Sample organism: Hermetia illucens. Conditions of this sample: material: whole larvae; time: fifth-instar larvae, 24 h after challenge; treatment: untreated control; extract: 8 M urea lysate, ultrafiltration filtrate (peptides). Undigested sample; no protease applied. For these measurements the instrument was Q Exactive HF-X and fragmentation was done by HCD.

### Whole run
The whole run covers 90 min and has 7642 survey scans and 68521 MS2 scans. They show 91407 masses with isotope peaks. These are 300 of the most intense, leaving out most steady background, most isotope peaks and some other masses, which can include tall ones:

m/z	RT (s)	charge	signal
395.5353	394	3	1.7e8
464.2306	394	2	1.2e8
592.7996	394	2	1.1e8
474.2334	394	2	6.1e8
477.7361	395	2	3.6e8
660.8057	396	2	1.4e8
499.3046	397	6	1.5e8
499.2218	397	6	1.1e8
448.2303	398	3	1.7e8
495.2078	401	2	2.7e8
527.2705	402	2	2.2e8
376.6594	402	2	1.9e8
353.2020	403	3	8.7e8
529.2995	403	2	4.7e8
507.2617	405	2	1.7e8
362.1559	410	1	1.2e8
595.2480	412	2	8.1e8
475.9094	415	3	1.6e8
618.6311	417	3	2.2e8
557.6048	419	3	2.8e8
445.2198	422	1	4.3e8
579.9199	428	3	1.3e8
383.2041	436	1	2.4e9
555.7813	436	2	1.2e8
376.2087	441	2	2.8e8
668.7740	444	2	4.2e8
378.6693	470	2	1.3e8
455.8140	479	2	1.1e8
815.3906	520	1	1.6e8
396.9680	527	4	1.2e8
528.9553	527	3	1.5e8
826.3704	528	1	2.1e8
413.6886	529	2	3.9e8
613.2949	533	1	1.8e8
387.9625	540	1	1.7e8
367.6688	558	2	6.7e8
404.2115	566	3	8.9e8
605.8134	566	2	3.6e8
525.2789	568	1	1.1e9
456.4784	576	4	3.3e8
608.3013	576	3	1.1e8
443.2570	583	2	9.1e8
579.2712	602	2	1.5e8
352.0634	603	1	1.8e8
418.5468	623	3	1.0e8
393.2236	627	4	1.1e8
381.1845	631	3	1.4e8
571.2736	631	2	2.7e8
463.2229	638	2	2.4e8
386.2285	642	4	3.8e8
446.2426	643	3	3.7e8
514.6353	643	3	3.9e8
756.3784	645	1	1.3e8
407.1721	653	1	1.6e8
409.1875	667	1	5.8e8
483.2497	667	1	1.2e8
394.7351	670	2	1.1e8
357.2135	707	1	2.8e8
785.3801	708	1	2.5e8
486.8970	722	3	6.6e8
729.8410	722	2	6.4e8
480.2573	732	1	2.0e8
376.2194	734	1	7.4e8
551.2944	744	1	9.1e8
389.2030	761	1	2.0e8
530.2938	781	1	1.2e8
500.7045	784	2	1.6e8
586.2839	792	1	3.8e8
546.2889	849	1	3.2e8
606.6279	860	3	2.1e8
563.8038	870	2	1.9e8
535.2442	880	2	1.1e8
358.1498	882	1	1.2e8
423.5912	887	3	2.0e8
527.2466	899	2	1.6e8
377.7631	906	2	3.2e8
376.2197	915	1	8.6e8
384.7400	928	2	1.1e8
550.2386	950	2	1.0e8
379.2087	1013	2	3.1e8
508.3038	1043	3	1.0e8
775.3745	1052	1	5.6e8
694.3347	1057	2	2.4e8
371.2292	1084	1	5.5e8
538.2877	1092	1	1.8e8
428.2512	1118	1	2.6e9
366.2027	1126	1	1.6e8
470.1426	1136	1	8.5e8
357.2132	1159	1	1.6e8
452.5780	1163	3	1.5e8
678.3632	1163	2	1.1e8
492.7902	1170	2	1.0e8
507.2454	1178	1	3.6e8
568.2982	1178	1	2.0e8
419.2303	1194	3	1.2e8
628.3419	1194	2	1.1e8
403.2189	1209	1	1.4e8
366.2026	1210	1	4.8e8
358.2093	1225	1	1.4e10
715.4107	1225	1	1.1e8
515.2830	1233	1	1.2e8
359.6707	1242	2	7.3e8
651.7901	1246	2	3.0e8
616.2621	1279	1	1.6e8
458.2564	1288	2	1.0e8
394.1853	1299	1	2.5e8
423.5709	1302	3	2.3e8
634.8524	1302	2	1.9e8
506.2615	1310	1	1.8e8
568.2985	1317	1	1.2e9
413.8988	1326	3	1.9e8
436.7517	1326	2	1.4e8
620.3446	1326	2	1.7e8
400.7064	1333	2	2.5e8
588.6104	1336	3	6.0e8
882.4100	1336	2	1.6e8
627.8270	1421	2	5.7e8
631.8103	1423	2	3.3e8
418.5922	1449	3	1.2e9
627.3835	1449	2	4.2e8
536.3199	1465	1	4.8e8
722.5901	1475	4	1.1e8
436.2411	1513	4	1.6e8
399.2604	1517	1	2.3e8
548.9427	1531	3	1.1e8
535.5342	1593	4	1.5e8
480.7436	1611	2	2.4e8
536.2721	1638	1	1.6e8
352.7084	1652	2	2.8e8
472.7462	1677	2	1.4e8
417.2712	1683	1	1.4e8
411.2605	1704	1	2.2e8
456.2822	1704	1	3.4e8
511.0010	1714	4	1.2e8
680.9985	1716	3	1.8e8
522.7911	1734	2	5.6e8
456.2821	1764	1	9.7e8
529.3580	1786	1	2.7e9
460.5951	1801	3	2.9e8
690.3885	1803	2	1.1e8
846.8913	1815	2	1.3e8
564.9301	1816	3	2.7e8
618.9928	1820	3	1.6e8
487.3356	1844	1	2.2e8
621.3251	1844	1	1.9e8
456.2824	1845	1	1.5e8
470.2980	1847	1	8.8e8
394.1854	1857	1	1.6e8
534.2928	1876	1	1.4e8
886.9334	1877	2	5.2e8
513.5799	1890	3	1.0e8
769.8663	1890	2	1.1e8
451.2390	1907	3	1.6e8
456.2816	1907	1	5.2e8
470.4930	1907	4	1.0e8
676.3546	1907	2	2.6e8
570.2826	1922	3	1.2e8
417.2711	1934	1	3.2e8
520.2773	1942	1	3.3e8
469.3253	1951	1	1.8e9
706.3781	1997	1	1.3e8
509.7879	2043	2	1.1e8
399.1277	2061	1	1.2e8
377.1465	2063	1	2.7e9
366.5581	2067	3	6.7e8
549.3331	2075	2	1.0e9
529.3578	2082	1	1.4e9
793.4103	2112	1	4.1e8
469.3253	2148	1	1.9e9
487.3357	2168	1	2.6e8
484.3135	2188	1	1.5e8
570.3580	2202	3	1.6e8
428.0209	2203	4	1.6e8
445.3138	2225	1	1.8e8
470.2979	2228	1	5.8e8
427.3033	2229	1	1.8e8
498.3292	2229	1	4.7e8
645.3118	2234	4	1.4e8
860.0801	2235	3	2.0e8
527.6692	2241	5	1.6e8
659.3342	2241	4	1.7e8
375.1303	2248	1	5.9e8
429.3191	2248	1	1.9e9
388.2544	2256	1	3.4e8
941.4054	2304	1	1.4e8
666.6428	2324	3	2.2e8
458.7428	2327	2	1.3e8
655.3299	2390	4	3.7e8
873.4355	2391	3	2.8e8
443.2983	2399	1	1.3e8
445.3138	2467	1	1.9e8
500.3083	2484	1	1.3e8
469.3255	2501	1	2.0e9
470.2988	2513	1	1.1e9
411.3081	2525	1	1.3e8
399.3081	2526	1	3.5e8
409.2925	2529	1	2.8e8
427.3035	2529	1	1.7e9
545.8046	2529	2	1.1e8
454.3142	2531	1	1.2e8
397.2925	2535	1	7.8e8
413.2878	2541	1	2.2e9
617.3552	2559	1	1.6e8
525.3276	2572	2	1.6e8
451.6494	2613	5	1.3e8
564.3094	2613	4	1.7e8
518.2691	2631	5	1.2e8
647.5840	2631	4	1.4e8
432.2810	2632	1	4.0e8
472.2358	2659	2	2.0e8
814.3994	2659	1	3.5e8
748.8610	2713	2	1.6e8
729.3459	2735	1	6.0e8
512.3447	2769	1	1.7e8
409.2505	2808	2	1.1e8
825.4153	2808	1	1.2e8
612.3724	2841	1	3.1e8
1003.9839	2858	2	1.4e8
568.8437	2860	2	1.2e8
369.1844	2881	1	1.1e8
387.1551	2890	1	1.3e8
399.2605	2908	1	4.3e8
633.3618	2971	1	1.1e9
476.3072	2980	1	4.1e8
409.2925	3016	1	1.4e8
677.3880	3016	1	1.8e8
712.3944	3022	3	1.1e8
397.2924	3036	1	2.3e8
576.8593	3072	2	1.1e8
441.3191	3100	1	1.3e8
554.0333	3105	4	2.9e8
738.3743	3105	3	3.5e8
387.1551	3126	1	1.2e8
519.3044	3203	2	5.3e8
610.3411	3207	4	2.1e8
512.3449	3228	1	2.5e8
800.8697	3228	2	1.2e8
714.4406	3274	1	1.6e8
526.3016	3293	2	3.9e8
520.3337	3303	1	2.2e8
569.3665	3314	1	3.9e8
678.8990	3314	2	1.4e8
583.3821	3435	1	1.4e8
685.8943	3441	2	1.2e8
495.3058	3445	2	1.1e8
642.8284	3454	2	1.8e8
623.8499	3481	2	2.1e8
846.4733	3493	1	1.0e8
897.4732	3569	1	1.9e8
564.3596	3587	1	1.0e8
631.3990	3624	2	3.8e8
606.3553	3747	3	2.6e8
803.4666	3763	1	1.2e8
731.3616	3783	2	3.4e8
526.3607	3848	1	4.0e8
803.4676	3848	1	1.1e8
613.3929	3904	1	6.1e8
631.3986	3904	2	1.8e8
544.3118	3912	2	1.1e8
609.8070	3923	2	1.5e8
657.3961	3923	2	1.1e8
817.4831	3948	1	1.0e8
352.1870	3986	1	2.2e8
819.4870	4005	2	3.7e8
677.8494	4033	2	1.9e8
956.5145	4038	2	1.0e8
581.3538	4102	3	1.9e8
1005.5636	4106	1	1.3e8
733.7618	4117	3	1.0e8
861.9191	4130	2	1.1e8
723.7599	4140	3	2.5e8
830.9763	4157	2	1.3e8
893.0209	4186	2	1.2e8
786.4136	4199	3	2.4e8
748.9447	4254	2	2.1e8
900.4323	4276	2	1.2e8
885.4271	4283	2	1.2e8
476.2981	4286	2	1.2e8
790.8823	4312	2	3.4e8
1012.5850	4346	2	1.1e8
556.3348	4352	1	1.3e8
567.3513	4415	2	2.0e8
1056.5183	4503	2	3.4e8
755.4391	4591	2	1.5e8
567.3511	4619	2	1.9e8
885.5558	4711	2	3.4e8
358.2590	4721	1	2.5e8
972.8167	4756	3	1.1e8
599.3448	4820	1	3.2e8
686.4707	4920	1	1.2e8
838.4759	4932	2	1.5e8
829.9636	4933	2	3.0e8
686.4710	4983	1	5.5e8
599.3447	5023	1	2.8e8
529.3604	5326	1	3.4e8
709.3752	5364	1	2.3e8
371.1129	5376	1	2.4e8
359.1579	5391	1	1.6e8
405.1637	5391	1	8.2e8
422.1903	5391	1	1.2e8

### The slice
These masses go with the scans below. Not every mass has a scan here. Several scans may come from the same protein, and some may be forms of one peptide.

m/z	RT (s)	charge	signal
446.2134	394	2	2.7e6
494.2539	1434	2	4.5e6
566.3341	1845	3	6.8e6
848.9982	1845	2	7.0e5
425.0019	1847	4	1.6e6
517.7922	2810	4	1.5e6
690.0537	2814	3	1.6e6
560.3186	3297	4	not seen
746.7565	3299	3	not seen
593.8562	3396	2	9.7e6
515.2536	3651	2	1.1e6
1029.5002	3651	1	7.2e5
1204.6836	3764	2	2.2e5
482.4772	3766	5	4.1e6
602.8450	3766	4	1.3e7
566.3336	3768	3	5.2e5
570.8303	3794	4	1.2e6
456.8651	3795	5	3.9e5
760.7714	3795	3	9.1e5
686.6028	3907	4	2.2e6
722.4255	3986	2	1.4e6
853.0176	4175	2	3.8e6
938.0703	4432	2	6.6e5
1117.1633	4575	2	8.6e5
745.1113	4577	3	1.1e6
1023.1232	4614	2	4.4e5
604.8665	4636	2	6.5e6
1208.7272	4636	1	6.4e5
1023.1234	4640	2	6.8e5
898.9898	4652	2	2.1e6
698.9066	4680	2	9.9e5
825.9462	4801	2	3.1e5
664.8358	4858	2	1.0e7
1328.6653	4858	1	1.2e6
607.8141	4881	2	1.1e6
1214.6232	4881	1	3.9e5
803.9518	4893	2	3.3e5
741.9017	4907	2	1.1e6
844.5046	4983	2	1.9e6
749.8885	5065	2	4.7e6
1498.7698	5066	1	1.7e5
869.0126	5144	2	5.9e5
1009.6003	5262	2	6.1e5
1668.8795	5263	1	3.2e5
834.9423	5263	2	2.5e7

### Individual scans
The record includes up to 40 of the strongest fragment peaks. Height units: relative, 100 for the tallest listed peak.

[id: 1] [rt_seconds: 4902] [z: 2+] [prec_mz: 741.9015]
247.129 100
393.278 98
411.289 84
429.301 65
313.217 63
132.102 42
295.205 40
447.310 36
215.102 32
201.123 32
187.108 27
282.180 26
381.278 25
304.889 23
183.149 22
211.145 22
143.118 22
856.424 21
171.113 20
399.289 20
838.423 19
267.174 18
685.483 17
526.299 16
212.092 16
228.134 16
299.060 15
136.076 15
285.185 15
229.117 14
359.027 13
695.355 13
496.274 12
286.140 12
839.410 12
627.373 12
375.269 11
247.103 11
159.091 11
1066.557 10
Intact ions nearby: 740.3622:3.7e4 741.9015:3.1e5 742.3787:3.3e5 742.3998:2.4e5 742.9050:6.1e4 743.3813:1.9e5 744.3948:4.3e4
Best hit: GLGLNAWGSPLAVDL [confident, 99%]
Annotated peaks:
132.102: y1
143.118: a2
159.091: Imm-W
171.113: b2
228.134: b3
229.117: y2-H2O
247.129: y2
282.180: int. PLA
286.140: int. AVD
496.274: int. PLAVD
526.299: b6
627.373: y6
695.355: b7-NH3
838.423: b9-H2O
839.410: b9-NH3
856.424: b9
1066.557: b11

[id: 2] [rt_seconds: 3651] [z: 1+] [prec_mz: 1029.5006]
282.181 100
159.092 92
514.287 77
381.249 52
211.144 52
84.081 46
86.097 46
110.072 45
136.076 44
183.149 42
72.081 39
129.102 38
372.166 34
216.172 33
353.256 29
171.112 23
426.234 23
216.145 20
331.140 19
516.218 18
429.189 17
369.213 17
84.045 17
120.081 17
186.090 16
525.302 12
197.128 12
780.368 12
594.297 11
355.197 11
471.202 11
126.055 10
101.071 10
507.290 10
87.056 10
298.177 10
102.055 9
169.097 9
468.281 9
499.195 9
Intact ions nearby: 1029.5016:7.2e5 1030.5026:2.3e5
Best hit: NAWGSPLAVD [probable, 90%]
Annotated peaks:
72.081: Imm-V
86.097: Imm-L/I
87.056: a1
159.092: Imm-W
186.090: b2
282.181: int. PLA
298.177: int. SPL
331.140: int. WGS
355.197: int. GSPL
369.213: int. SPLA
372.166: b3
381.249: int. PLAV
429.189: b4
499.195: b5-NH3
514.287: y5
516.218: b5
780.368: b8-NH3

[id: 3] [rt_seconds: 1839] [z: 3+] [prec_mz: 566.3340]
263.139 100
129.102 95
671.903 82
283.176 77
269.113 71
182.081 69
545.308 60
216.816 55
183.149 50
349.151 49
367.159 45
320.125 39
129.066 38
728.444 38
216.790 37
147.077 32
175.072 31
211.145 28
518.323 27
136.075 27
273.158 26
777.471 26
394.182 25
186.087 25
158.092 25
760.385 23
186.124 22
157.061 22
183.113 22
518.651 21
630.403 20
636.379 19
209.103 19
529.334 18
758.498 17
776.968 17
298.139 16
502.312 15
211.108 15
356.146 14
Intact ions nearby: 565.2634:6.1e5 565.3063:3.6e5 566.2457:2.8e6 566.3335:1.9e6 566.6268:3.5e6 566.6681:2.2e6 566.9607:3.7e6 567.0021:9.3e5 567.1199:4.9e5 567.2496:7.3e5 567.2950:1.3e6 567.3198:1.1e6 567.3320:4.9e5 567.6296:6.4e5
Best hit: GSPLAVDLWKKKRAQ [confident, 99%]
Annotated peaks:
129.066: y1-H2O
147.077: y1
502.312: y4
529.334: y8 2+
630.403: y5
636.379: y10 2+
671.903: y11 2+
728.444: y12 2+
758.498: y6
776.968: y13 2+
777.471: y13 2+ isotope

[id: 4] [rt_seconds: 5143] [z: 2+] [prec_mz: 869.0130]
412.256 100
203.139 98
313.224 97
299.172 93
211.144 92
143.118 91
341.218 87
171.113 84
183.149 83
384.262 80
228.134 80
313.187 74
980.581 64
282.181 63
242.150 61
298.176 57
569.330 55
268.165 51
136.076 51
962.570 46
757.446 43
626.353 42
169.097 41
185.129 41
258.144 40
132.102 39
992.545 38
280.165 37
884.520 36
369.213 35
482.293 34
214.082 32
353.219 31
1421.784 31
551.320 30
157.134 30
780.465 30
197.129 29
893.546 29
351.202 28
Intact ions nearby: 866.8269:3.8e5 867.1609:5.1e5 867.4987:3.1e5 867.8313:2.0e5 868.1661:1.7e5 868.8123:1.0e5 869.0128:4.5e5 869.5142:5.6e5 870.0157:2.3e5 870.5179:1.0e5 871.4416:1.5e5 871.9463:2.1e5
Best hit: AVGIAPLGTLSPLSSGLAL [confident, 99%]
Annotated peaks:
132.102: y1
143.118: a2
171.113: b2
185.129: y2-H2O
203.139: y2
228.134: b3
242.150: int. GIA
258.144: int. SGL
268.165: int. PLG
280.165: int. LSP-H2O
282.181: int. IAP
298.176: int. LSP
313.224: a4
341.218: b4
369.213: int. PLGT
384.262: a5
412.256: b5
569.330: int. PLGTLS
757.446: y8
780.465: b9
893.546: b10
962.570: b11-H2O
980.581: b11

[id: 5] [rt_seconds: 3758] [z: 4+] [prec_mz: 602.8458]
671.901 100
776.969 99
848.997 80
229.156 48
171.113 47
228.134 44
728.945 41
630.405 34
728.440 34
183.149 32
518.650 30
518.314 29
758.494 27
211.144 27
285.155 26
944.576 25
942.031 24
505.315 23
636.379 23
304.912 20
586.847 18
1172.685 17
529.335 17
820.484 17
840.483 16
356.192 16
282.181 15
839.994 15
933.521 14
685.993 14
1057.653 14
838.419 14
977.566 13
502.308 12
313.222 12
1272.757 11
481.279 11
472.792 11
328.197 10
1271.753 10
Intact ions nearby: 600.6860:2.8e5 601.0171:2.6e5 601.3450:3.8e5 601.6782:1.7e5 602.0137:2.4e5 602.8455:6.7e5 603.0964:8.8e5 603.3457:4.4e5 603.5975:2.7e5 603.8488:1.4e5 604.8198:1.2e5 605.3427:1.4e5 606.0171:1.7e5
Relative to scan 3, the neutral mass is about 711.37 Da heavier. Shared peaks include that scan's y4, y5, y6, y8 2+, y10 2+, y11 2+, y12 2+ and y13 2+.
Best hit: GLGLNAWGSPLAVDLWKKKRAQ [confident, 99%]
Annotated peaks:
171.113: b2
183.149: int. PL-CO
211.144: int. PL
228.134: b3
282.181: int. PLA
285.155: int. GLN
356.192: int. GLNA
472.792: y7 2+
502.308: y4
518.314: y13 3+
518.650: y13 3+ isotope
529.335: y8 2+
586.847: y9 2+
630.405: y5
636.379: y10 2+
671.901: y11 2+
728.440: y12 2+
728.945: y12 2+ isotope
758.494: y6
776.969: y13 2+
820.484: y14 2+
838.419: b9-H2O
839.994: y15-H2O 2+
840.483: y15-NH3 2+
848.997: y15 2+
933.521: y16-NH3 2+
942.031: y16 2+
944.576: y7
977.566: y17 2+
1057.653: y8
1172.685: y9
1271.753: y10
1272.757: y10 isotope

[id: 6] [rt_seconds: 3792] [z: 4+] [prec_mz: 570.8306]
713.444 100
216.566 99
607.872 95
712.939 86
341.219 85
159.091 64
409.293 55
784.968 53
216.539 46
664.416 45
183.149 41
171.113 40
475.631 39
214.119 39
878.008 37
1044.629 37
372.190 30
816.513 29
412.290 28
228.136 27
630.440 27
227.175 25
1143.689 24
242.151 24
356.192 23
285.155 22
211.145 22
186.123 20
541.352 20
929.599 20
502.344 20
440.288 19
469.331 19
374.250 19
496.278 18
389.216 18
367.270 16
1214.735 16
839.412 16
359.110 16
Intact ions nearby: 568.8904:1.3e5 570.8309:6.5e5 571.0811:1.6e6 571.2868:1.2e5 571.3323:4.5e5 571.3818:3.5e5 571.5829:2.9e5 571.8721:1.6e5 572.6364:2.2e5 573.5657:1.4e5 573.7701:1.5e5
Compared with scan 5, this peptide measures about 128.06 Da lighter. Shared peaks include scan 5's b2 and b3. Shifted by that mass: that scan's y4 to 374.250 (y3 here), y5 to 502.344 (y4 here), y6 to 630.440 (y5 here), y7 to 816.513 (y6 here), y8 to 929.599 (y7 here).
Best hit: GLGLNAWGSPLAVDLWKKKRA [confident, 99%]
Annotated peaks:
159.091: Imm-W
171.113: b2
183.149: int. PL-CO
211.145: int. PL
228.136: b3
285.155: int. GLN
341.219: b4
356.192: int. GLNA
374.250: y3
475.631: y12 3+
496.278: int. PLAVD
502.344: y4
607.872: y10 2+
630.440: y5
664.416: y11 2+
712.939: y12 2+
713.444: y12 2+ isotope
784.968: y14 2+
816.513: y6
839.412: b9-NH3
878.008: y15 2+
929.599: y7
1044.629: y8
1143.689: y9
1214.735: y10

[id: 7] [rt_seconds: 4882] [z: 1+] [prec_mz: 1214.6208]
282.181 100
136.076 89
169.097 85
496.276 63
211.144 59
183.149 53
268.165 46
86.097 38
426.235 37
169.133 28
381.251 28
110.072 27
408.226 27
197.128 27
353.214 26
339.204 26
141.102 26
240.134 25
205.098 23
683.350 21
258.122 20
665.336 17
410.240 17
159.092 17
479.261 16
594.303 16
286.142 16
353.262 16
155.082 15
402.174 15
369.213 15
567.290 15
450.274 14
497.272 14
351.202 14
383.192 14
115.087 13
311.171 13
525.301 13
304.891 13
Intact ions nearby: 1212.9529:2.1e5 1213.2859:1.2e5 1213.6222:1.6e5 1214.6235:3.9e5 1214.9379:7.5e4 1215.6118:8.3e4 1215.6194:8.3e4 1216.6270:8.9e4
Best hit: AWGSPLAVDLW [probable, 90%]
Annotated peaks:
86.097: Imm-L/I
159.092: Imm-W
205.098: y1
258.122: b2
402.174: b4
594.303: b6-H2O
665.336: b7-H2O
683.350: b7

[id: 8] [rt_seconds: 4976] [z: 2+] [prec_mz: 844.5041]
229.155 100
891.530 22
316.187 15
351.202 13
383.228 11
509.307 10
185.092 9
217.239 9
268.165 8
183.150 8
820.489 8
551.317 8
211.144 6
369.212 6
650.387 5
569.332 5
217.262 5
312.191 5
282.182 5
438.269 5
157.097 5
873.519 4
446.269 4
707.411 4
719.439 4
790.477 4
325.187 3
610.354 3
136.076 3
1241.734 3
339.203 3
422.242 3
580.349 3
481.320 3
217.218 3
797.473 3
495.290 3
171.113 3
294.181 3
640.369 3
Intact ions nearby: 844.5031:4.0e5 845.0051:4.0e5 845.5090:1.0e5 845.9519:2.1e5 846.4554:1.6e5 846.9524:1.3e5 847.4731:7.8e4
Best hit: TPIAPAVGIAPLGTLSPL [confident, 99%]
Annotated peaks:
157.097: int. VG
171.113: a2
185.092: int. SP
211.144: y2-H2O
229.155: y2
268.165: int. PAV
282.182: int. PIA
294.181: b3-H2O
312.191: b3
316.187: y3
325.187: int. PAVG
339.203: int. APAV
369.212: int. PLGT
383.228: b4
438.269: int. PAVGI
509.307: int. PAVGIA
551.317: b6
569.332: y6-H2O
650.387: b7
707.411: b8
797.473: y8
820.489: b9
873.519: b10-H2O
891.530: b10
1241.734: b14-H2O

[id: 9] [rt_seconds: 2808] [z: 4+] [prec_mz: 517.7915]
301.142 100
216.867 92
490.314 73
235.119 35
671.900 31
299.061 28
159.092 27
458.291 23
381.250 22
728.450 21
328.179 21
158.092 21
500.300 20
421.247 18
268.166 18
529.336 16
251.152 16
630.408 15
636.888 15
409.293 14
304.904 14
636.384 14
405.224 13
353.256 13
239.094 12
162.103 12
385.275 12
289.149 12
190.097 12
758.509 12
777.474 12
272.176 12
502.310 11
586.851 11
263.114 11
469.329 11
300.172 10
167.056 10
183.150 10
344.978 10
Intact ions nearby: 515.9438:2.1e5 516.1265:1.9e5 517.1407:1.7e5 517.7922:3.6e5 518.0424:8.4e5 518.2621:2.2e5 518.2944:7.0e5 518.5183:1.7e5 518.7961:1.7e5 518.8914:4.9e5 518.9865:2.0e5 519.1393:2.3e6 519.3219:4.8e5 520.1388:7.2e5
Against scan 5, the neutral mass is about 340.22 Da lighter. The peaks in common include that scan's y4, y5, y6, y8 2+, y9 2+, y10 2+, y11 2+ and y12 2+.
Best hit: NAWGSPLAVDLWKKKRAQ [probable, 90%]
Annotated peaks:
158.092: a2
159.092: Imm-W
381.250: int. PLAV
502.310: y4
529.336: y8 2+
586.851: y9 2+
630.408: y5
636.384: y10 2+
636.888: y10 2+ isotope
671.900: y11 2+
728.450: y12 2+
758.509: y6

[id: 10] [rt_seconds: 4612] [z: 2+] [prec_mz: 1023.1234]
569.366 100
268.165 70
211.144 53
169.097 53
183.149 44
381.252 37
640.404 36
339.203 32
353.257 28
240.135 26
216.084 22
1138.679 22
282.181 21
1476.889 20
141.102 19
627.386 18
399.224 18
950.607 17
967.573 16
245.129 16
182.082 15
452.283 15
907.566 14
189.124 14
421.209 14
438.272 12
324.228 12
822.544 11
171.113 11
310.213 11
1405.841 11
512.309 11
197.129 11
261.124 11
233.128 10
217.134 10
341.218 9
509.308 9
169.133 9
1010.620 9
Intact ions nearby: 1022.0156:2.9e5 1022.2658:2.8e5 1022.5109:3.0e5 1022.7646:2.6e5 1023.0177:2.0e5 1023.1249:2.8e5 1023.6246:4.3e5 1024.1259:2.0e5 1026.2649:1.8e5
Best hit: STPIIKSGLIGAPAVAPLGLGL [possible, 45%]; STPIIKSGIIGAPAVAPLGLGL [possible, 45%]
I/L variants: identical fragment masses.
Annotated peaks (top candidate):
171.113: y2-H2O
189.124: y2
240.135: int. APA
268.165: int. PAV
282.181: int. APL
324.228: int. PII
339.203: int. IGAP
341.218: y4-H2O
381.252: int. VAPL
399.224: b4
438.272: int. PLGLG
512.309: b5
569.366: y6
640.404: b6
907.566: y10
1010.620: b10
1138.679: b12
1405.841: b15
1476.889: b16

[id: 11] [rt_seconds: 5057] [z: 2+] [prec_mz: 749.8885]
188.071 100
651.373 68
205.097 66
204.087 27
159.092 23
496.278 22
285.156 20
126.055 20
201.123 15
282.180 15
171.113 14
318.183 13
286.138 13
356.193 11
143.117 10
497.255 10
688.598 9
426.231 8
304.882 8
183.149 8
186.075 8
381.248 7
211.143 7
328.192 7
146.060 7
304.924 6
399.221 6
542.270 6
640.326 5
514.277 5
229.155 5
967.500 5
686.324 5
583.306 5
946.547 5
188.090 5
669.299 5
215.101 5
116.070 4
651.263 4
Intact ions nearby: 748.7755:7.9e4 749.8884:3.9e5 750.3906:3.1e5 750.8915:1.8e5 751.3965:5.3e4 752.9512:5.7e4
Relative to scan 7, the neutral mass is about 284.15 Da heavier. The peaks in common include that scan's y1. Shifted by that mass: that scan's b2 to 542.270 (b5 here), b4 to 686.324 (b7 here), b7 to 967.500 (b10 here).
Best hit: GLNAWGSPLAVDLW [confident, 99%]
Annotated peaks:
143.117: a2
159.092: Imm-W
171.113: b2
205.097: y1
282.180: int. PLA
285.156: b3
286.138: int. AVD
318.183: y2
356.193: b4
381.248: int. PLAV
399.221: int. LAVD
496.278: int. PLAVD
514.277: a5
542.270: b5
669.299: b7-NH3
686.324: b7
967.500: b10

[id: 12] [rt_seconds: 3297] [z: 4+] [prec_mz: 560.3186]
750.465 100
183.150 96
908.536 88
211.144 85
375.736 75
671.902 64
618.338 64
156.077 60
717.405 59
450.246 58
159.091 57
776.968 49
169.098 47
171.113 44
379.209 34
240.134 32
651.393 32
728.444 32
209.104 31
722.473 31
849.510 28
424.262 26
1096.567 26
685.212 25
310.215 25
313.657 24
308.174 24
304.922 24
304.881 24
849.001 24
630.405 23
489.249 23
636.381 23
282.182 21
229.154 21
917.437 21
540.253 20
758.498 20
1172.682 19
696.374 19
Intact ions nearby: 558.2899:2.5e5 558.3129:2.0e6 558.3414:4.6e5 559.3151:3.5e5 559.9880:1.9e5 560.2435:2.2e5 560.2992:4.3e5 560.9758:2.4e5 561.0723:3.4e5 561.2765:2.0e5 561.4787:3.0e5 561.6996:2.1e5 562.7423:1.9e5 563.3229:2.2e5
Compared with scan 9, this peptide measures about 170.11 Da heavier. The peaks in common include that scan's y5, y6, y10 2+, y11 2+ and y12 2+.
Best hit: GLNAWGSPLAVDLWKKKRAQ [probable, 90%]
Annotated peaks:
159.091: Imm-W
171.113: b2
282.182: int. PLA
630.405: y5
636.381: y10 2+
671.902: y11 2+
728.444: y12 2+
758.498: y6
776.968: y13 2+
849.001: y15 2+
849.510: y15 2+ isotope
1172.682: y9

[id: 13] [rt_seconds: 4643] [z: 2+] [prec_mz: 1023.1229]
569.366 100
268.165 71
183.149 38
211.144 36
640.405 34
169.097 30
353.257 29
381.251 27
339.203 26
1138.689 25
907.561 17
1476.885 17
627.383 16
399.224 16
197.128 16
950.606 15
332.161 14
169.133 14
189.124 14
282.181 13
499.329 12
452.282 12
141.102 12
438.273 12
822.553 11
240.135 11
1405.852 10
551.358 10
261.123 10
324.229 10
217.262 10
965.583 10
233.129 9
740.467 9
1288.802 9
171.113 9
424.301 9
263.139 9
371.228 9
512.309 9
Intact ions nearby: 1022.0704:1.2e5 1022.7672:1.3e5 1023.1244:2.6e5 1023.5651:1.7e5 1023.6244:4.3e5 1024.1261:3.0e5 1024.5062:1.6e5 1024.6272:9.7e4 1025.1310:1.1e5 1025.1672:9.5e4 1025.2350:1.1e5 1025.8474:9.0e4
Best hit: STPIIKSGLIGAPAVAPLGLGL [possible, 45%]; STPIIKSGIIGAPAVAPLGLGL [possible, 45%]
I/L variants: identical fragment masses.
Annotated peaks (top candidate):
171.113: y2-H2O
189.124: y2
240.135: int. APA
268.165: int. PAV
282.181: int. APL
324.229: int. PII
339.203: int. IGAP
371.228: a4
381.251: int. VAPL
399.224: b4
438.273: int. PLGLG
512.309: b5
569.366: y6
640.405: b6
907.561: y10
1138.689: b12
1405.852: b15
1476.885: b16

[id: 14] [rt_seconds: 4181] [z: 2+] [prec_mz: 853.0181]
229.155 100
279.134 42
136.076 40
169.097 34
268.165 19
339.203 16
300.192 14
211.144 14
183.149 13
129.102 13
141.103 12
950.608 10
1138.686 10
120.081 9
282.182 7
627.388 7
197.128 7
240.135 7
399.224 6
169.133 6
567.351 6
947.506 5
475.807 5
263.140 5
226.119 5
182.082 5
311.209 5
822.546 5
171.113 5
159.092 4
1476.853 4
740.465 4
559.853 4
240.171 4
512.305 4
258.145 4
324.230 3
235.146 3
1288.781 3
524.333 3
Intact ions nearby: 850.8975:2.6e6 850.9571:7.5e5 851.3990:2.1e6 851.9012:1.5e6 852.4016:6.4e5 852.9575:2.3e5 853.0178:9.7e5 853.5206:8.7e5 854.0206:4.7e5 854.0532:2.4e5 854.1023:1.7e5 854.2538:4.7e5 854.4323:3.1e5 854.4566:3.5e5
Best hit: STPIIKSGLIGAPAVAPL [possible, 45%]; STPIIKSGIIGAPAVAPL [possible, 45%]
I/L variants: identical fragment masses.
Annotated peaks (top candidate):
211.144: y2-H2O
226.119: int. GAP
229.155: y2
240.135: int. APA
258.145: a3
268.165: int. PAV
282.182: y3-H2O
300.192: y3
324.230: int. PII
339.203: int. IGAP
399.224: b4
512.305: b5
567.351: y6
1138.686: b12

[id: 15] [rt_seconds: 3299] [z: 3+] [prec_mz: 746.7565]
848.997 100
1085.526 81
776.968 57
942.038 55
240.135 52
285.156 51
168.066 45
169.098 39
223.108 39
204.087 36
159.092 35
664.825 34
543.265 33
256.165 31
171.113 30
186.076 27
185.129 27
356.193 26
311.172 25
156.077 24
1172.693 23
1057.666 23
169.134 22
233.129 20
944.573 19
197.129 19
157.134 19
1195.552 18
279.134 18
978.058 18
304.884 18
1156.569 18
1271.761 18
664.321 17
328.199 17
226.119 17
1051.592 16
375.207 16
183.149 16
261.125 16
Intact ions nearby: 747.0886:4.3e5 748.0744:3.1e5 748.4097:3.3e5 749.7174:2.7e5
Same neutral mass as scan 12, at another charge and at about the same time. The peaks in common include that scan's b2, y9, y13 2+ and y15 2+.
Best hit: GLNAWGSPLAVDLWKKKRAQ [probable, 90%]
Annotated peaks:
159.092: Imm-W
171.113: b2
285.156: b3
328.199: a4
356.193: b4
776.968: y13 2+
848.997: y15 2+
942.038: y16 2+
944.573: y7
1057.666: y8
1172.693: y9
1271.761: y10

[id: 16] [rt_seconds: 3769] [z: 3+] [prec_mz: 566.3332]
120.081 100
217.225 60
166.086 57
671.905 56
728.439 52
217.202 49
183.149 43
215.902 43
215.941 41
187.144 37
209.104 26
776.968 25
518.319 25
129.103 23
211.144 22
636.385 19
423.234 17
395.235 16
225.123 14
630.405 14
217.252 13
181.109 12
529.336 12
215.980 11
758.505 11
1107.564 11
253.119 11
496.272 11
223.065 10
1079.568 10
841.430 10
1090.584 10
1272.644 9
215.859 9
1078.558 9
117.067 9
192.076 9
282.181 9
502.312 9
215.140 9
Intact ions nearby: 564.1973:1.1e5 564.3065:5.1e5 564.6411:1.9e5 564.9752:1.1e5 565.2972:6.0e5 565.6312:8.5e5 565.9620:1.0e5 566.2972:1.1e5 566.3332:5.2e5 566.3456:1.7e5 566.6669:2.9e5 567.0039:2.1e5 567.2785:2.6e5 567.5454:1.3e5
Same precursor as scan 3, but 32 min later. Recurring here: scan 3's y4, y5, y6, y8 2+, y10 2+, y11 2+, y12 2+ and y13 2+.
Best hit: GSPLAVDLWKKKRAQ [confident, 99%]
Annotated peaks:
117.067: a2
282.181: int. PLA
502.312: y4
518.319: y13 3+
529.336: y8 2+
630.405: y5
636.385: y10 2+
671.905: y11 2+
728.439: y12 2+
758.505: y6
776.968: y13 2+

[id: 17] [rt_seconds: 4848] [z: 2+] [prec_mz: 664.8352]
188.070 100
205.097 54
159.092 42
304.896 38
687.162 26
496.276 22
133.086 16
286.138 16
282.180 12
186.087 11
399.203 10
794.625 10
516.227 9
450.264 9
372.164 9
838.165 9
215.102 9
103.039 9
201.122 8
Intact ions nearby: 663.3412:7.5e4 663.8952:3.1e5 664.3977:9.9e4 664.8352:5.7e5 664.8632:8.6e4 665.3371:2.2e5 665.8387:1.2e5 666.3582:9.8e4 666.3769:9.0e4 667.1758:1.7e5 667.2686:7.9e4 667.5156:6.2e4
Against scan 7, this peptide measures about 114.04 Da heavier. The peaks in common include that scan's y1. Moved by the same mass: scan 7's b2 to 372.164 (b3 here), b4 to 516.227 (b5 here).
Best hit: NAWGSPLAVDLW [probable, 90%]
Annotated peaks:
159.092: Imm-W
186.087: b2
205.097: y1
282.180: int. PLA
286.138: int. AVD
372.164: b3
496.276: int. PLAVD
516.227: b5

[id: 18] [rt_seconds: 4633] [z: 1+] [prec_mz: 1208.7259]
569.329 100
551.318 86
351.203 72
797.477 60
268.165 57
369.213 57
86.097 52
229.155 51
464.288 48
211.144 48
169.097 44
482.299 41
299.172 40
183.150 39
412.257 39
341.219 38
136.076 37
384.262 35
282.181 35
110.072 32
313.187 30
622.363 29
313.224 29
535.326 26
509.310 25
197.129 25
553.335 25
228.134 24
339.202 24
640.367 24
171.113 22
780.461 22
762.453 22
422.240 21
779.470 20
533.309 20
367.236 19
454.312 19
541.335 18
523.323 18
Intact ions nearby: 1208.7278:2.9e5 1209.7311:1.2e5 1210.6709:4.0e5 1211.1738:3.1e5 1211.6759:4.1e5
Relative to scan 8, the neutral mass is about 479.28 Da lighter. Recurring here: scan 8's y2 and y8. Shifted by that mass: that scan's b7 to 171.113 (b2 here), b8 to 228.134 (b3 here), b9 to 341.219 (b4 here), b10 to 412.257 (b5 here).
Best hit: AVGIAPLGTLSPL [probable, 95%]
Annotated peaks:
86.097: Imm-L/I
171.113: b2
211.144: y2-H2O
228.134: b3
229.155: y2
268.165: int. PLG
282.181: int. IAP
313.224: a4
339.202: int. GIAP
341.219: b4
369.213: int. PLGT
384.262: a5
412.257: b5
482.299: int. PLGTL
509.310: b6
569.329: y6-H2O
762.453: b9-H2O
779.470: y8-H2O
780.461: b9
797.477: y8

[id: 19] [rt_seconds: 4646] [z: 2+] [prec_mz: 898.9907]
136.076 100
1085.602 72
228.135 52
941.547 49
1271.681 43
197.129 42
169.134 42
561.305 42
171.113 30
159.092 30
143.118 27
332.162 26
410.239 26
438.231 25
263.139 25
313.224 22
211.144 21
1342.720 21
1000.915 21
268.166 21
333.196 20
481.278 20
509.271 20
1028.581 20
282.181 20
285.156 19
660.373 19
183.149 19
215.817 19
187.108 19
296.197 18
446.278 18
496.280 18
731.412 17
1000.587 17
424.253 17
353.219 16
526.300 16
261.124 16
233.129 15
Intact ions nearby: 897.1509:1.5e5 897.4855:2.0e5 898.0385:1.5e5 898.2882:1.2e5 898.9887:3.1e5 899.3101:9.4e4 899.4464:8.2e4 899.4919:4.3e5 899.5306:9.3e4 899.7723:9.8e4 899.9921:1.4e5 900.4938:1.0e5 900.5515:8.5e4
Relative to scan 1, this peptide measures about 314.18 Da heavier. Shared peaks include scan 1's b2, b3 and b6. Moved by the same mass: that scan's y1 to 446.278 (y3 here), y2 to 561.305 (y4 here), y6 to 941.547 (y8 here).
Best hit: GLGLNAWGSPLAVDLWK [confident, 99%]
Annotated peaks:
143.118: a2
159.092: Imm-W
171.113: b2
183.149: int. PL-CO
211.144: int. PL
228.135: b3
282.181: int. PLA
285.156: int. GLN
333.196: y2
438.231: b5-NH3
446.278: y3
496.280: int. PLAVD
509.271: b6-NH3
526.300: b6
561.305: y4
660.373: y5
731.412: y6
941.547: y8
1028.581: y9
1085.602: y10
1271.681: y11
1342.720: y12

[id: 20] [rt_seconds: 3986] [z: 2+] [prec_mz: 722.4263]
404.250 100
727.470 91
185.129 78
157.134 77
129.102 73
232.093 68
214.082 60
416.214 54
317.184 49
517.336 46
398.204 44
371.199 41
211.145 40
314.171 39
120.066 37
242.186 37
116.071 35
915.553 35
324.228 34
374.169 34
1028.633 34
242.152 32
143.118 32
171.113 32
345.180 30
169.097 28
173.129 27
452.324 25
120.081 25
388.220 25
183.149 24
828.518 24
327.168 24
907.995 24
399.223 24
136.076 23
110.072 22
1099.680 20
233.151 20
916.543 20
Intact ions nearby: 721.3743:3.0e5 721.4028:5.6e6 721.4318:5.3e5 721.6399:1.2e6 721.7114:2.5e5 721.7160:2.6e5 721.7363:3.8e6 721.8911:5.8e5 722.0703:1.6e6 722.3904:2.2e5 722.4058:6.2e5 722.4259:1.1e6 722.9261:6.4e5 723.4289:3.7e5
Best hit: SSGLALSTPIIKSGL [confident, 99%]
Annotated peaks:
171.113: y2-H2O
214.082: b3-H2O
232.093: b3
242.152: int. GLA
317.184: a4
324.228: int. PII
327.168: b4-H2O
345.180: b4
388.220: a5
398.204: b5-H2O
399.223: int. LSTP
404.250: y4
416.214: b5
452.324: int. PIIK
517.336: y5
727.470: y7
828.518: y8
915.553: y9
1028.633: y10
1099.680: y11

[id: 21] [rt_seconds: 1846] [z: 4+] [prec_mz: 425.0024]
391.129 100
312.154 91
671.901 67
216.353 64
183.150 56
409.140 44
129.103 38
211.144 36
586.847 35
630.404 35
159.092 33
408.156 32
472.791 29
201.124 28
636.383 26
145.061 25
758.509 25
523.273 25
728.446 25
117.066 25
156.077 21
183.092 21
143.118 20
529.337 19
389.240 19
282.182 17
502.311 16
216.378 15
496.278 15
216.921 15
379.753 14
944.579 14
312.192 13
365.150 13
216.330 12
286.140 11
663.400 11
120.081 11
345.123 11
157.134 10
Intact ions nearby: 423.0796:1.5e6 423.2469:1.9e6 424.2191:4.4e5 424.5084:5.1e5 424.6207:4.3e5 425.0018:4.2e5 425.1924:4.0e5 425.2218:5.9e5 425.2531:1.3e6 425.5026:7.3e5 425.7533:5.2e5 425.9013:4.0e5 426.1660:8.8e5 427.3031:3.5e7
The same neutral mass as scan 3, at another charge and at about the same time. Recurring here: scan 3's y4, y5, y6, y8 2+, y10 2+, y11 2+ and y12 2+.
Best hit: GSPLAVDLWKKKRAQ [confident, 99%]
Annotated peaks:
117.066: a2
145.061: b2
159.092: Imm-W
282.182: int. PLA
286.140: int. AVD
379.753: y6 2+
472.791: y7 2+
496.278: int. PLAVD
502.311: y4
529.337: y8 2+
586.847: y9 2+
630.404: y5
636.383: y10 2+
671.901: y11 2+
728.446: y12 2+
758.509: y6
944.579: y7

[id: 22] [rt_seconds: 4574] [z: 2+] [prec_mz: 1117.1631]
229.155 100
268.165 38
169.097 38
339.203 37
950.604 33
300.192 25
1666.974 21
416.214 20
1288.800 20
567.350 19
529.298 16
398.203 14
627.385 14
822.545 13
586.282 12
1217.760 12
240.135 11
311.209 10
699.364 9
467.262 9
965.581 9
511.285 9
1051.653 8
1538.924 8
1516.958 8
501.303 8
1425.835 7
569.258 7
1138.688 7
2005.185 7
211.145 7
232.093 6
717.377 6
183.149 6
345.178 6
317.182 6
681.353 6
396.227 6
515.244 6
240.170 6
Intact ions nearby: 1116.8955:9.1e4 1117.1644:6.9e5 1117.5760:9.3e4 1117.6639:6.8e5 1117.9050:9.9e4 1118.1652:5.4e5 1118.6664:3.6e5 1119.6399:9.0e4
Relative to scan 20, the neutral mass is about 789.47 Da heavier. Shared peaks include that scan's b3, b4 and b5. Moved by the same mass: that scan's y7 to 1516.958 (y16 here).
Best hit: SSGLALSTPIIKSGLIGAPAVAPL [probable, 90%]
Annotated peaks:
169.097: int. AP
211.145: y2-H2O
229.155: y2
232.093: b3
240.135: int. APA
268.165: int. PAV
300.192: y3
317.182: a4
339.203: int. IGAP
345.178: b4
398.203: b5-H2O
416.214: b5
501.303: a6
511.285: b6-H2O
529.298: b6
567.350: y6
699.364: b8-H2O
717.377: b8
1288.800: y14-H2O
1425.835: b15
1516.958: y16
1538.924: b16
1666.974: b18
2005.185: b22

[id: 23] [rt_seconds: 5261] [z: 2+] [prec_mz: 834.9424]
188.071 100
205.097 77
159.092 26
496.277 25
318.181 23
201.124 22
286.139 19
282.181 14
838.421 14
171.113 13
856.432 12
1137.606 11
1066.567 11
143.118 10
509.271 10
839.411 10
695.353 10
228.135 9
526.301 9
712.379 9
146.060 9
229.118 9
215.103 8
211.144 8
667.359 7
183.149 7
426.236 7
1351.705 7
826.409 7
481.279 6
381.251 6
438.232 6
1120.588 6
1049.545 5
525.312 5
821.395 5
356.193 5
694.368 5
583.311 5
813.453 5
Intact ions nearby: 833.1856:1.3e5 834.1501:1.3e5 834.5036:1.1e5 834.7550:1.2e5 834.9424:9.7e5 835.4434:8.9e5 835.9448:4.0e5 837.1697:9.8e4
Compared with scan 19, the neutral mass is about 128.10 Da lighter. Shared peaks include that scan's b2, b3 and b6. Moved by the same mass: that scan's y2 to 205.097 (y1 here), y3 to 318.181 (y2 here), y8 to 813.453 (y7 here).
Best hit: GLGLNAWGSPLAVDLW [confident, 99%]
Annotated peaks:
143.118: a2
159.092: Imm-W
171.113: b2
183.149: int. PL-CO
201.124: int. DL-CO
205.097: y1
211.144: int. PL
215.103: int. VD
228.135: b3
229.118: int. DL
282.181: int. PLA
286.139: int. AVD
318.181: y2
356.193: int. GLNA
381.251: int. PLAV
438.232: b5-NH3
496.277: int. PLAVD
509.271: b6-NH3
526.301: b6
694.368: b7-H2O
695.353: b7-NH3
712.379: b7
813.453: y7
838.421: b9-H2O
839.411: b9-NH3
856.432: b9
1049.545: b11-NH3
1066.567: b11
1120.588: b12-NH3
1137.606: b12
1351.705: b14

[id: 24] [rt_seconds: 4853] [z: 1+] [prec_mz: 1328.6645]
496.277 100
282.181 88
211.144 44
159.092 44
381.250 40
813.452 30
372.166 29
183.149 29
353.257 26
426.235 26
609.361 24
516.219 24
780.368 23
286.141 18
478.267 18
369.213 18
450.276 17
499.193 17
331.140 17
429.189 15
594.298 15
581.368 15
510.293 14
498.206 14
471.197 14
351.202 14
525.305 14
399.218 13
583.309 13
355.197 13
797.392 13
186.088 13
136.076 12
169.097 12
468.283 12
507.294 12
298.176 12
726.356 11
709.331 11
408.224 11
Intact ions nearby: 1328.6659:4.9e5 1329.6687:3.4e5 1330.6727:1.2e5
Same neutral mass as scan 17, in a different charge state and at about the same time. Recurring here: that scan's b2, b3 and b5.
Best hit: NAWGSPLAVDLW [confident, 99%]
Annotated peaks:
159.092: Imm-W
186.088: b2
282.181: int. PLA
286.141: int. AVD
298.176: int. SPL
331.140: int. WGS
355.197: int. GSPL
369.213: int. SPLA
372.166: b3
381.250: int. PLAV
429.189: b4
496.277: int. PLAVD
516.219: b5
609.361: int. PLAVDL
709.331: b7-NH3
726.356: b7
780.368: b8-NH3
797.392: b8
813.452: y7

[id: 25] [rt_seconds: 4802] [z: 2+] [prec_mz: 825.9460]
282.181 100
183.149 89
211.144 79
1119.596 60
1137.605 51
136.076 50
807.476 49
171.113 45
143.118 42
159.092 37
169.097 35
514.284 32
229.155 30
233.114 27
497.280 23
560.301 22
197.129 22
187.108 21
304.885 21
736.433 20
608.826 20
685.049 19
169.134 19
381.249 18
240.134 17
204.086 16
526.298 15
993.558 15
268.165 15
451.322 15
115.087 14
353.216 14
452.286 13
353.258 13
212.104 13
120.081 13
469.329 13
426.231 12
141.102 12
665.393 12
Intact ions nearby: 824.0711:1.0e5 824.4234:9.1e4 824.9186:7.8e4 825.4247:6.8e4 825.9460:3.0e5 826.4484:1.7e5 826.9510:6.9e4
Relative to scan 2, the neutral mass is about 621.38 Da heavier. Recurring here: scan 2's y5. Moved by the same mass: that scan's b2 to 807.476 (b9 here), b3 to 993.558 (b10 here), b5 to 1137.605 (b12 here).
Best hit: APLGLGLNAWGSPLAVD [confident, 99%]
Annotated peaks:
141.102: a2
159.092: Imm-W
169.097: b2
233.114: y2
268.165: int. PLG
282.181: b3
381.249: int. PLGL
452.286: b5
514.284: y5
736.433: b8
807.476: b9
993.558: b10
1119.596: b12-H2O
1137.605: b12

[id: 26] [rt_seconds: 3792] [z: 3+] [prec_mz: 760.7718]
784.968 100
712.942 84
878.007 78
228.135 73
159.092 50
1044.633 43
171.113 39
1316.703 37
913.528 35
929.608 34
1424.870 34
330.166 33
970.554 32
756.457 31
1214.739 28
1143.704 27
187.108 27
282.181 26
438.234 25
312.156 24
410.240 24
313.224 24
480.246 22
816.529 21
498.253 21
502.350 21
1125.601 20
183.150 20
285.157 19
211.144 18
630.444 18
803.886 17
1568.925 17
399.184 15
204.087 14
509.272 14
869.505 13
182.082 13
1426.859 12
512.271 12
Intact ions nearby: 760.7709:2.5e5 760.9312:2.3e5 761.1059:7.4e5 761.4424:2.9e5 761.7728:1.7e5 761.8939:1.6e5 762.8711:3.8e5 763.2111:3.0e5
Same neutral mass as scan 6, in a different charge state and at about the same time. The peaks in common include that scan's y6, y7, y8, y9, y10, y12 2+, y14 2+ and y15 2+.
Best hit: GLGLNAWGSPLAVDLWKKKRA [confident, 99%]
Annotated peaks:
159.092: Imm-W
171.113: b2
183.150: int. PL-CO
211.144: int. PL
228.135: b3
282.181: int. PLA
285.157: int. GLN
438.234: b5-NH3
502.350: y4
509.272: b6-NH3
630.444: y5
712.942: y12 2+
756.457: y13 2+
784.968: y14 2+
816.529: y6
878.007: y15 2+
913.528: y16 2+
929.608: y7
970.554: y17 2+
1044.633: y8
1143.704: y9
1214.739: y10
1424.870: y12
1568.925: y14

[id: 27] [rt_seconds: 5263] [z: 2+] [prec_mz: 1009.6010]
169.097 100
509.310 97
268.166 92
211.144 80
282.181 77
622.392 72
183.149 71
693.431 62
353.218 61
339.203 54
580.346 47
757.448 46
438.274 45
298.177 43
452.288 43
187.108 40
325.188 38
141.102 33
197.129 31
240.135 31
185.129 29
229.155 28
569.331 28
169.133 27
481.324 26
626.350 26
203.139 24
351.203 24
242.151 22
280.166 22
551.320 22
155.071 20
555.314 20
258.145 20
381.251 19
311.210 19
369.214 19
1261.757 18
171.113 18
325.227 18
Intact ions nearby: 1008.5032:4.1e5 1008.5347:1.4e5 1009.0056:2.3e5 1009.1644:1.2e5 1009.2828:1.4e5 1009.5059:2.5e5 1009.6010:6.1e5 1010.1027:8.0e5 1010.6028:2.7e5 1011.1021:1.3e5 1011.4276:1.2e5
Compared with scan 4, the neutral mass is about 281.18 Da heavier. The peaks in common include scan 4's y2 and y8. Shifted by that mass: scan 4's b2 to 452.288 (b5 here), b3 to 509.310 (b6 here), b4 to 622.392 (b7 here), b5 to 693.431 (b8 here), b11 to 1261.757 (b14 here).
Best hit: IAPAVGIAPLGTLSPLSSGLAL [probable, 90%]
Annotated peaks:
185.129: b2
203.139: y2
240.135: int. APA
242.151: int. GIA
258.145: int. SGL
268.166: int. PAV
280.166: int. LSP-H2O
282.181: b3
298.177: int. LSP
325.188: int. PAVG
325.227: a4
339.203: int. APAV
353.218: b4
369.214: int. PLGT
438.274: int. PAVGI
452.288: b5
509.310: b6
555.314: int. PLSSGL
569.331: int. PLGTLS
622.392: b7
693.431: b8
757.448: y8
1261.757: b14

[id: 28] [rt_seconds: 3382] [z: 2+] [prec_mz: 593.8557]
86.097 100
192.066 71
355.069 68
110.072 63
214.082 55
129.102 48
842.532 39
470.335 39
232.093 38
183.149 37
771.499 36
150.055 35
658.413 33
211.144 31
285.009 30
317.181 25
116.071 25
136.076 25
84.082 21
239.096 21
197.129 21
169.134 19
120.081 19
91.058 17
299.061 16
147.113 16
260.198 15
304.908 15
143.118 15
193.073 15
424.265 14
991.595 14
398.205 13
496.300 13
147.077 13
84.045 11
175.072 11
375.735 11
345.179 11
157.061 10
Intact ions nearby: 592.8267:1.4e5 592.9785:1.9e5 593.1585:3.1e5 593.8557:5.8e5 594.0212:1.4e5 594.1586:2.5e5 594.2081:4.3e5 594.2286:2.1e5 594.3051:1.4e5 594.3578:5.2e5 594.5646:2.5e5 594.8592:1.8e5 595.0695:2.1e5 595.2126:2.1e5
Relative to scan 20, this peptide measures about 257.14 Da lighter. Recurring here: that scan's b3 and b4. Shifted by that mass: that scan's y4 to 147.113 (y1 here), y5 to 260.198 (y2 here), y7 to 470.335 (y4 here), y9 to 658.413 (y6 here), y10 to 771.499 (y7 here).
Best hit: SSGLALSTPIIK [confident, 99%]
Annotated peaks:
84.082: Imm-K-NH3
86.097: Imm-L/I
129.102: y1-H2O
147.077: a2
147.113: y1
157.061: b2-H2O
175.072: b2
214.082: b3-H2O
232.093: b3
260.198: y2
317.181: a4
345.179: b4
398.205: b5-H2O
470.335: y4
658.413: y6
771.499: y7
842.532: y8

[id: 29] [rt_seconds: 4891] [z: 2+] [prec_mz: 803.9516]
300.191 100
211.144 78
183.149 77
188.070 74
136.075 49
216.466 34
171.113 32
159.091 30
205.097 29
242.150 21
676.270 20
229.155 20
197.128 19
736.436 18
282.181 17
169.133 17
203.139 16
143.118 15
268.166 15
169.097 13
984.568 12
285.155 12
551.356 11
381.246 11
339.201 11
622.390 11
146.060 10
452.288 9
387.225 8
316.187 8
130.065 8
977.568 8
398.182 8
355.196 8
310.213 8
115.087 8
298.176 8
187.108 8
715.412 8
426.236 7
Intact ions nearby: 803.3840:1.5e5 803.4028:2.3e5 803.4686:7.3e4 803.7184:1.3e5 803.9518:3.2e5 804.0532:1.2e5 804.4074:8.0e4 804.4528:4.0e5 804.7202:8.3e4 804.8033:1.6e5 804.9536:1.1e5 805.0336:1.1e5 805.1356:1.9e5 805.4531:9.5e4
Best hit: AVAPLGLGLNAWGSPLA [confident, 99%]
Annotated peaks:
143.118: a2
159.091: Imm-W
171.113: b2
203.139: y2
242.150: b3
268.166: int. VAP
282.181: y3-H2O
285.155: int. GLN
298.176: int. SPL
300.191: y3
339.201: b4
355.196: int. GSPL
381.246: int. VAPL
387.225: y4
426.236: y5-H2O
452.288: b5
551.356: int. PLGLGL
622.390: b7
977.568: b11

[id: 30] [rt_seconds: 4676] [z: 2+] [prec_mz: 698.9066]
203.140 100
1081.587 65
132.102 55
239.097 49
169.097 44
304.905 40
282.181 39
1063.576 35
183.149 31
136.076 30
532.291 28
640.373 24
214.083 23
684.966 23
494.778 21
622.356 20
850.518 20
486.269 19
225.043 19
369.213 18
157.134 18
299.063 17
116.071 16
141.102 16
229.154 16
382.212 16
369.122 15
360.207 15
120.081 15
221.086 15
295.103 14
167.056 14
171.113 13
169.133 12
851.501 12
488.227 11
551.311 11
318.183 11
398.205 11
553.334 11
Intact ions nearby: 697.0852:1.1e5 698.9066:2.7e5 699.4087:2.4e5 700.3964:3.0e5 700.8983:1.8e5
Relative to scan 4, the neutral mass is about 340.21 Da lighter. Shared peaks include scan 4's y1 and y2. Moved by the same mass: that scan's b10 to 553.334 (b6 here), b11 to 640.373 (b7 here).
Best hit: APLGTLSPLSSGLAL [confident, 99%]
Annotated peaks:
132.102: y1
141.102: a2
169.097: b2
171.113: int. LG
203.140: y2
282.181: b3
369.213: int. PLGT
553.334: b6
622.356: b7-H2O
640.373: b7
850.518: b9
1063.576: b12-H2O
1081.587: b12

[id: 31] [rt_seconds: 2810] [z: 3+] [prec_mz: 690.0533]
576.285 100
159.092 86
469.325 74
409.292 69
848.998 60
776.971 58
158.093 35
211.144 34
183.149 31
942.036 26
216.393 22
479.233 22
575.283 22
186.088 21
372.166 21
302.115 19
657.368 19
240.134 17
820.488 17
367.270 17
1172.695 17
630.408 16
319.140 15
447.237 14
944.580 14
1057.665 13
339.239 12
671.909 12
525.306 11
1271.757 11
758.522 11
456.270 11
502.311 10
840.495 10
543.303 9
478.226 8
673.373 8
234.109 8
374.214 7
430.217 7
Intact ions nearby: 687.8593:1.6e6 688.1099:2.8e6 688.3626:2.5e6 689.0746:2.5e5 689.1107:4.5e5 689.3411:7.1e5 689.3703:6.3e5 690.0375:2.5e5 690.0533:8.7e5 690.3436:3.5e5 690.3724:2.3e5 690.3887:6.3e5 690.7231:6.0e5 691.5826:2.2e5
The same neutral mass as scan 9, in a different charge state and at about the same time. The peaks in common include that scan's y4, y5 and y11 2+.
Best hit: NAWGSPLAVDLWKKKRAQ [confident, 99%]
Annotated peaks:
158.093: a2
159.092: Imm-W
183.149: int. PL-CO
186.088: b2
211.144: int. PL
372.166: b3
374.214: y3
502.311: y4
630.408: y5
671.909: y11 2+
776.971: y13 2+
820.488: y14 2+
840.495: y15-NH3 2+
848.998: y15 2+
942.036: y16 2+
944.580: y7
1057.665: y8
1172.695: y9
1271.757: y10

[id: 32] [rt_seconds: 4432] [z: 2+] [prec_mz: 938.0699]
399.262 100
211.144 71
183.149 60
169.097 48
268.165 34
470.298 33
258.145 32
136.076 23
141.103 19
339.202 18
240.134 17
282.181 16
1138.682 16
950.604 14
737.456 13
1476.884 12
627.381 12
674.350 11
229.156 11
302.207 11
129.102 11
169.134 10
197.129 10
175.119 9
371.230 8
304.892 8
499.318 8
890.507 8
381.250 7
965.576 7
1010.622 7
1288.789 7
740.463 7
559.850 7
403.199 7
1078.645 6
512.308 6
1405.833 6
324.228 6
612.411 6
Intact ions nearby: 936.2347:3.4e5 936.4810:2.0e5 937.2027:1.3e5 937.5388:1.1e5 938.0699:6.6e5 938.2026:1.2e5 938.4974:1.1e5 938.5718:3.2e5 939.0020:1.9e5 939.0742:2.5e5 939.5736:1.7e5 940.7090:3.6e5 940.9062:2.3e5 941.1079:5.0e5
Best hit: STPIIKSGLIGAPAVAPLGL [possible, 45%]; STPIIKSGIIGAPAVAPLGL [possible, 45%]
I/L variants: identical fragment masses.
Annotated peaks (top candidate):
240.134: int. APA
258.145: a3
268.165: int. PAV
282.181: int. APL
302.207: y3
324.228: int. PII
339.202: int. IGAP
371.230: int. SGLI
381.250: y4-H2O
399.262: y4
470.298: y5
512.308: b5
737.456: y8
1010.622: b10
1138.682: b12
1405.833: b15
1476.884: b16

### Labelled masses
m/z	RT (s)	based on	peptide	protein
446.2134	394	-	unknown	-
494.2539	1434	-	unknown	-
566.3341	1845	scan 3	GSPLAVDLWKKKRAQ	Uncharacterized protein (A0A7R8UHR6)
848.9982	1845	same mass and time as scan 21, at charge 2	GSPLAVDLWKKKRAQ	Uncharacterized protein (A0A7R8UHR6)
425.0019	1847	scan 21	GSPLAVDLWKKKRAQ	Uncharacterized protein (A0A7R8UHR6)
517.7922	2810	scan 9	NAWGSPLAVDLWKKKRAQ	Uncharacterized protein (A0A7R8UHR6)
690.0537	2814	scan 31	NAWGSPLAVDLWKKKRAQ	Uncharacterized protein (A0A7R8UHR6)
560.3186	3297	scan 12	GLNAWGSPLAVDLWKKKRAQ	Uncharacterized protein (A0A7R8UHR6)
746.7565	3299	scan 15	GLNAWGSPLAVDLWKKKRAQ	Uncharacterized protein (A0A7R8UHR6)
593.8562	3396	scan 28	SSGLALSTPIIK	Uncharacterized protein (A0A7R8UHR6)
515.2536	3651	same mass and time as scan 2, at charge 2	NAWGSPLAVD	Uncharacterized protein (A0A7R8UHR6)
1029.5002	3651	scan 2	NAWGSPLAVD	Uncharacterized protein (A0A7R8UHR6)
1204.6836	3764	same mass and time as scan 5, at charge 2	GLGLNAWGSPLAVDLWKKKRAQ	Uncharacterized protein (A0A7R8UHR6)
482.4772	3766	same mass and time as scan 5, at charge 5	GLGLNAWGSPLAVDLWKKKRAQ	Uncharacterized protein (A0A7R8UHR6)
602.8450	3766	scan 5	GLGLNAWGSPLAVDLWKKKRAQ	Uncharacterized protein (A0A7R8UHR6)
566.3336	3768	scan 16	GSPLAVDLWKKKRAQ	Uncharacterized protein (A0A7R8UHR6)
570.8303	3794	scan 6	GLGLNAWGSPLAVDLWKKKRA	Uncharacterized protein (A0A7R8UHR6)
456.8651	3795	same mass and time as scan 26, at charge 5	GLGLNAWGSPLAVDLWKKKRA	Uncharacterized protein (A0A7R8UHR6)
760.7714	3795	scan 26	GLGLNAWGSPLAVDLWKKKRA	Uncharacterized protein (A0A7R8UHR6)
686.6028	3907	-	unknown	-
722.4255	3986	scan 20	SSGLALSTPIIKSGL	Uncharacterized protein (A0A7R8UHR6)
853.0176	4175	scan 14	STPIIKSGLIGAPAVAPL (I or L uncertain)	Uncharacterized protein (A0A7R8UHR6)
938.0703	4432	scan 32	STPIIKSGLIGAPAVAPLGL (I or L uncertain)	Uncharacterized protein (A0A7R8UHR6)
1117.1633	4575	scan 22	SSGLALSTPIIKSGLIGAPAVAPL	Uncharacterized protein (A0A7R8UHR6)
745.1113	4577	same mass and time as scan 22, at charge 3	SSGLALSTPIIKSGLIGAPAVAPL	Uncharacterized protein (A0A7R8UHR6)
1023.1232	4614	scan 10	STPIIKSGLIGAPAVAPLGLGL (I or L uncertain)	Uncharacterized protein (A0A7R8UHR6)
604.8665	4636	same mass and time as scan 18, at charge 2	AVGIAPLGTLSPL	Uncharacterized protein (A0A7R8UHR6)
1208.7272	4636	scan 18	AVGIAPLGTLSPL	Uncharacterized protein (A0A7R8UHR6)
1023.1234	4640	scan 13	STPIIKSGLIGAPAVAPLGLGL (I or L uncertain)	Uncharacterized protein (A0A7R8UHR6)
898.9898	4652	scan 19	GLGLNAWGSPLAVDLWK	Uncharacterized protein (A0A7R8UHR6)
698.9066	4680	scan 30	APLGTLSPLSSGLAL	Uncharacterized protein (A0A7R8UHR6)
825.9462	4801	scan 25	APLGLGLNAWGSPLAVD	Uncharacterized protein (A0A7R8UHR6)
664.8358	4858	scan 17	NAWGSPLAVDLW	Uncharacterized protein (A0A7R8UHR6)
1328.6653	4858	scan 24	NAWGSPLAVDLW	Uncharacterized protein (A0A7R8UHR6)
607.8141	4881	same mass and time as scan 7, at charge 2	AWGSPLAVDLW	Uncharacterized protein (A0A7R8UHR6)
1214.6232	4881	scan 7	AWGSPLAVDLW	Uncharacterized protein (A0A7R8UHR6)
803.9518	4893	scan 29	AVAPLGLGLNAWGSPLA	Uncharacterized protein (A0A7R8UHR6)
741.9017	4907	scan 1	GLGLNAWGSPLAVDL	Uncharacterized protein (A0A7R8UHR6)
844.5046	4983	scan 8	TPIAPAVGIAPLGTLSPL	Uncharacterized protein (A0A7R8UHR6)
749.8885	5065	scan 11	GLNAWGSPLAVDLW	Uncharacterized protein (A0A7R8UHR6)
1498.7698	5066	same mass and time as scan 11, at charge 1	GLNAWGSPLAVDLW	Uncharacterized protein (A0A7R8UHR6)
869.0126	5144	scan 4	AVGIAPLGTLSPLSSGLAL	Uncharacterized protein (A0A7R8UHR6)
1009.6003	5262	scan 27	IAPAVGIAPLGTLSPLSSGLAL	Uncharacterized protein (A0A7R8UHR6)
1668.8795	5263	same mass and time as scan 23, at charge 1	GLGLNAWGSPLAVDLW	Uncharacterized protein (A0A7R8UHR6)
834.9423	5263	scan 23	GLGLNAWGSPLAVDLW	Uncharacterized protein (A0A7R8UHR6)

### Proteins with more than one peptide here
- Scans 1, 2, 3, 4, 5, 6, 7, 8, 9, 10, 11, 12, 13, 14, 15, 16, 17, 18, 19, 20, 21, 22, 23, 24, 25, 26, 27, 28, 29, 30, 31 and 32: 25 peptides of Uncharacterized protein (HERILL_LOCUS3990, A0A7R8UHR6). These scans cover residues 41-104 of its 104 residues.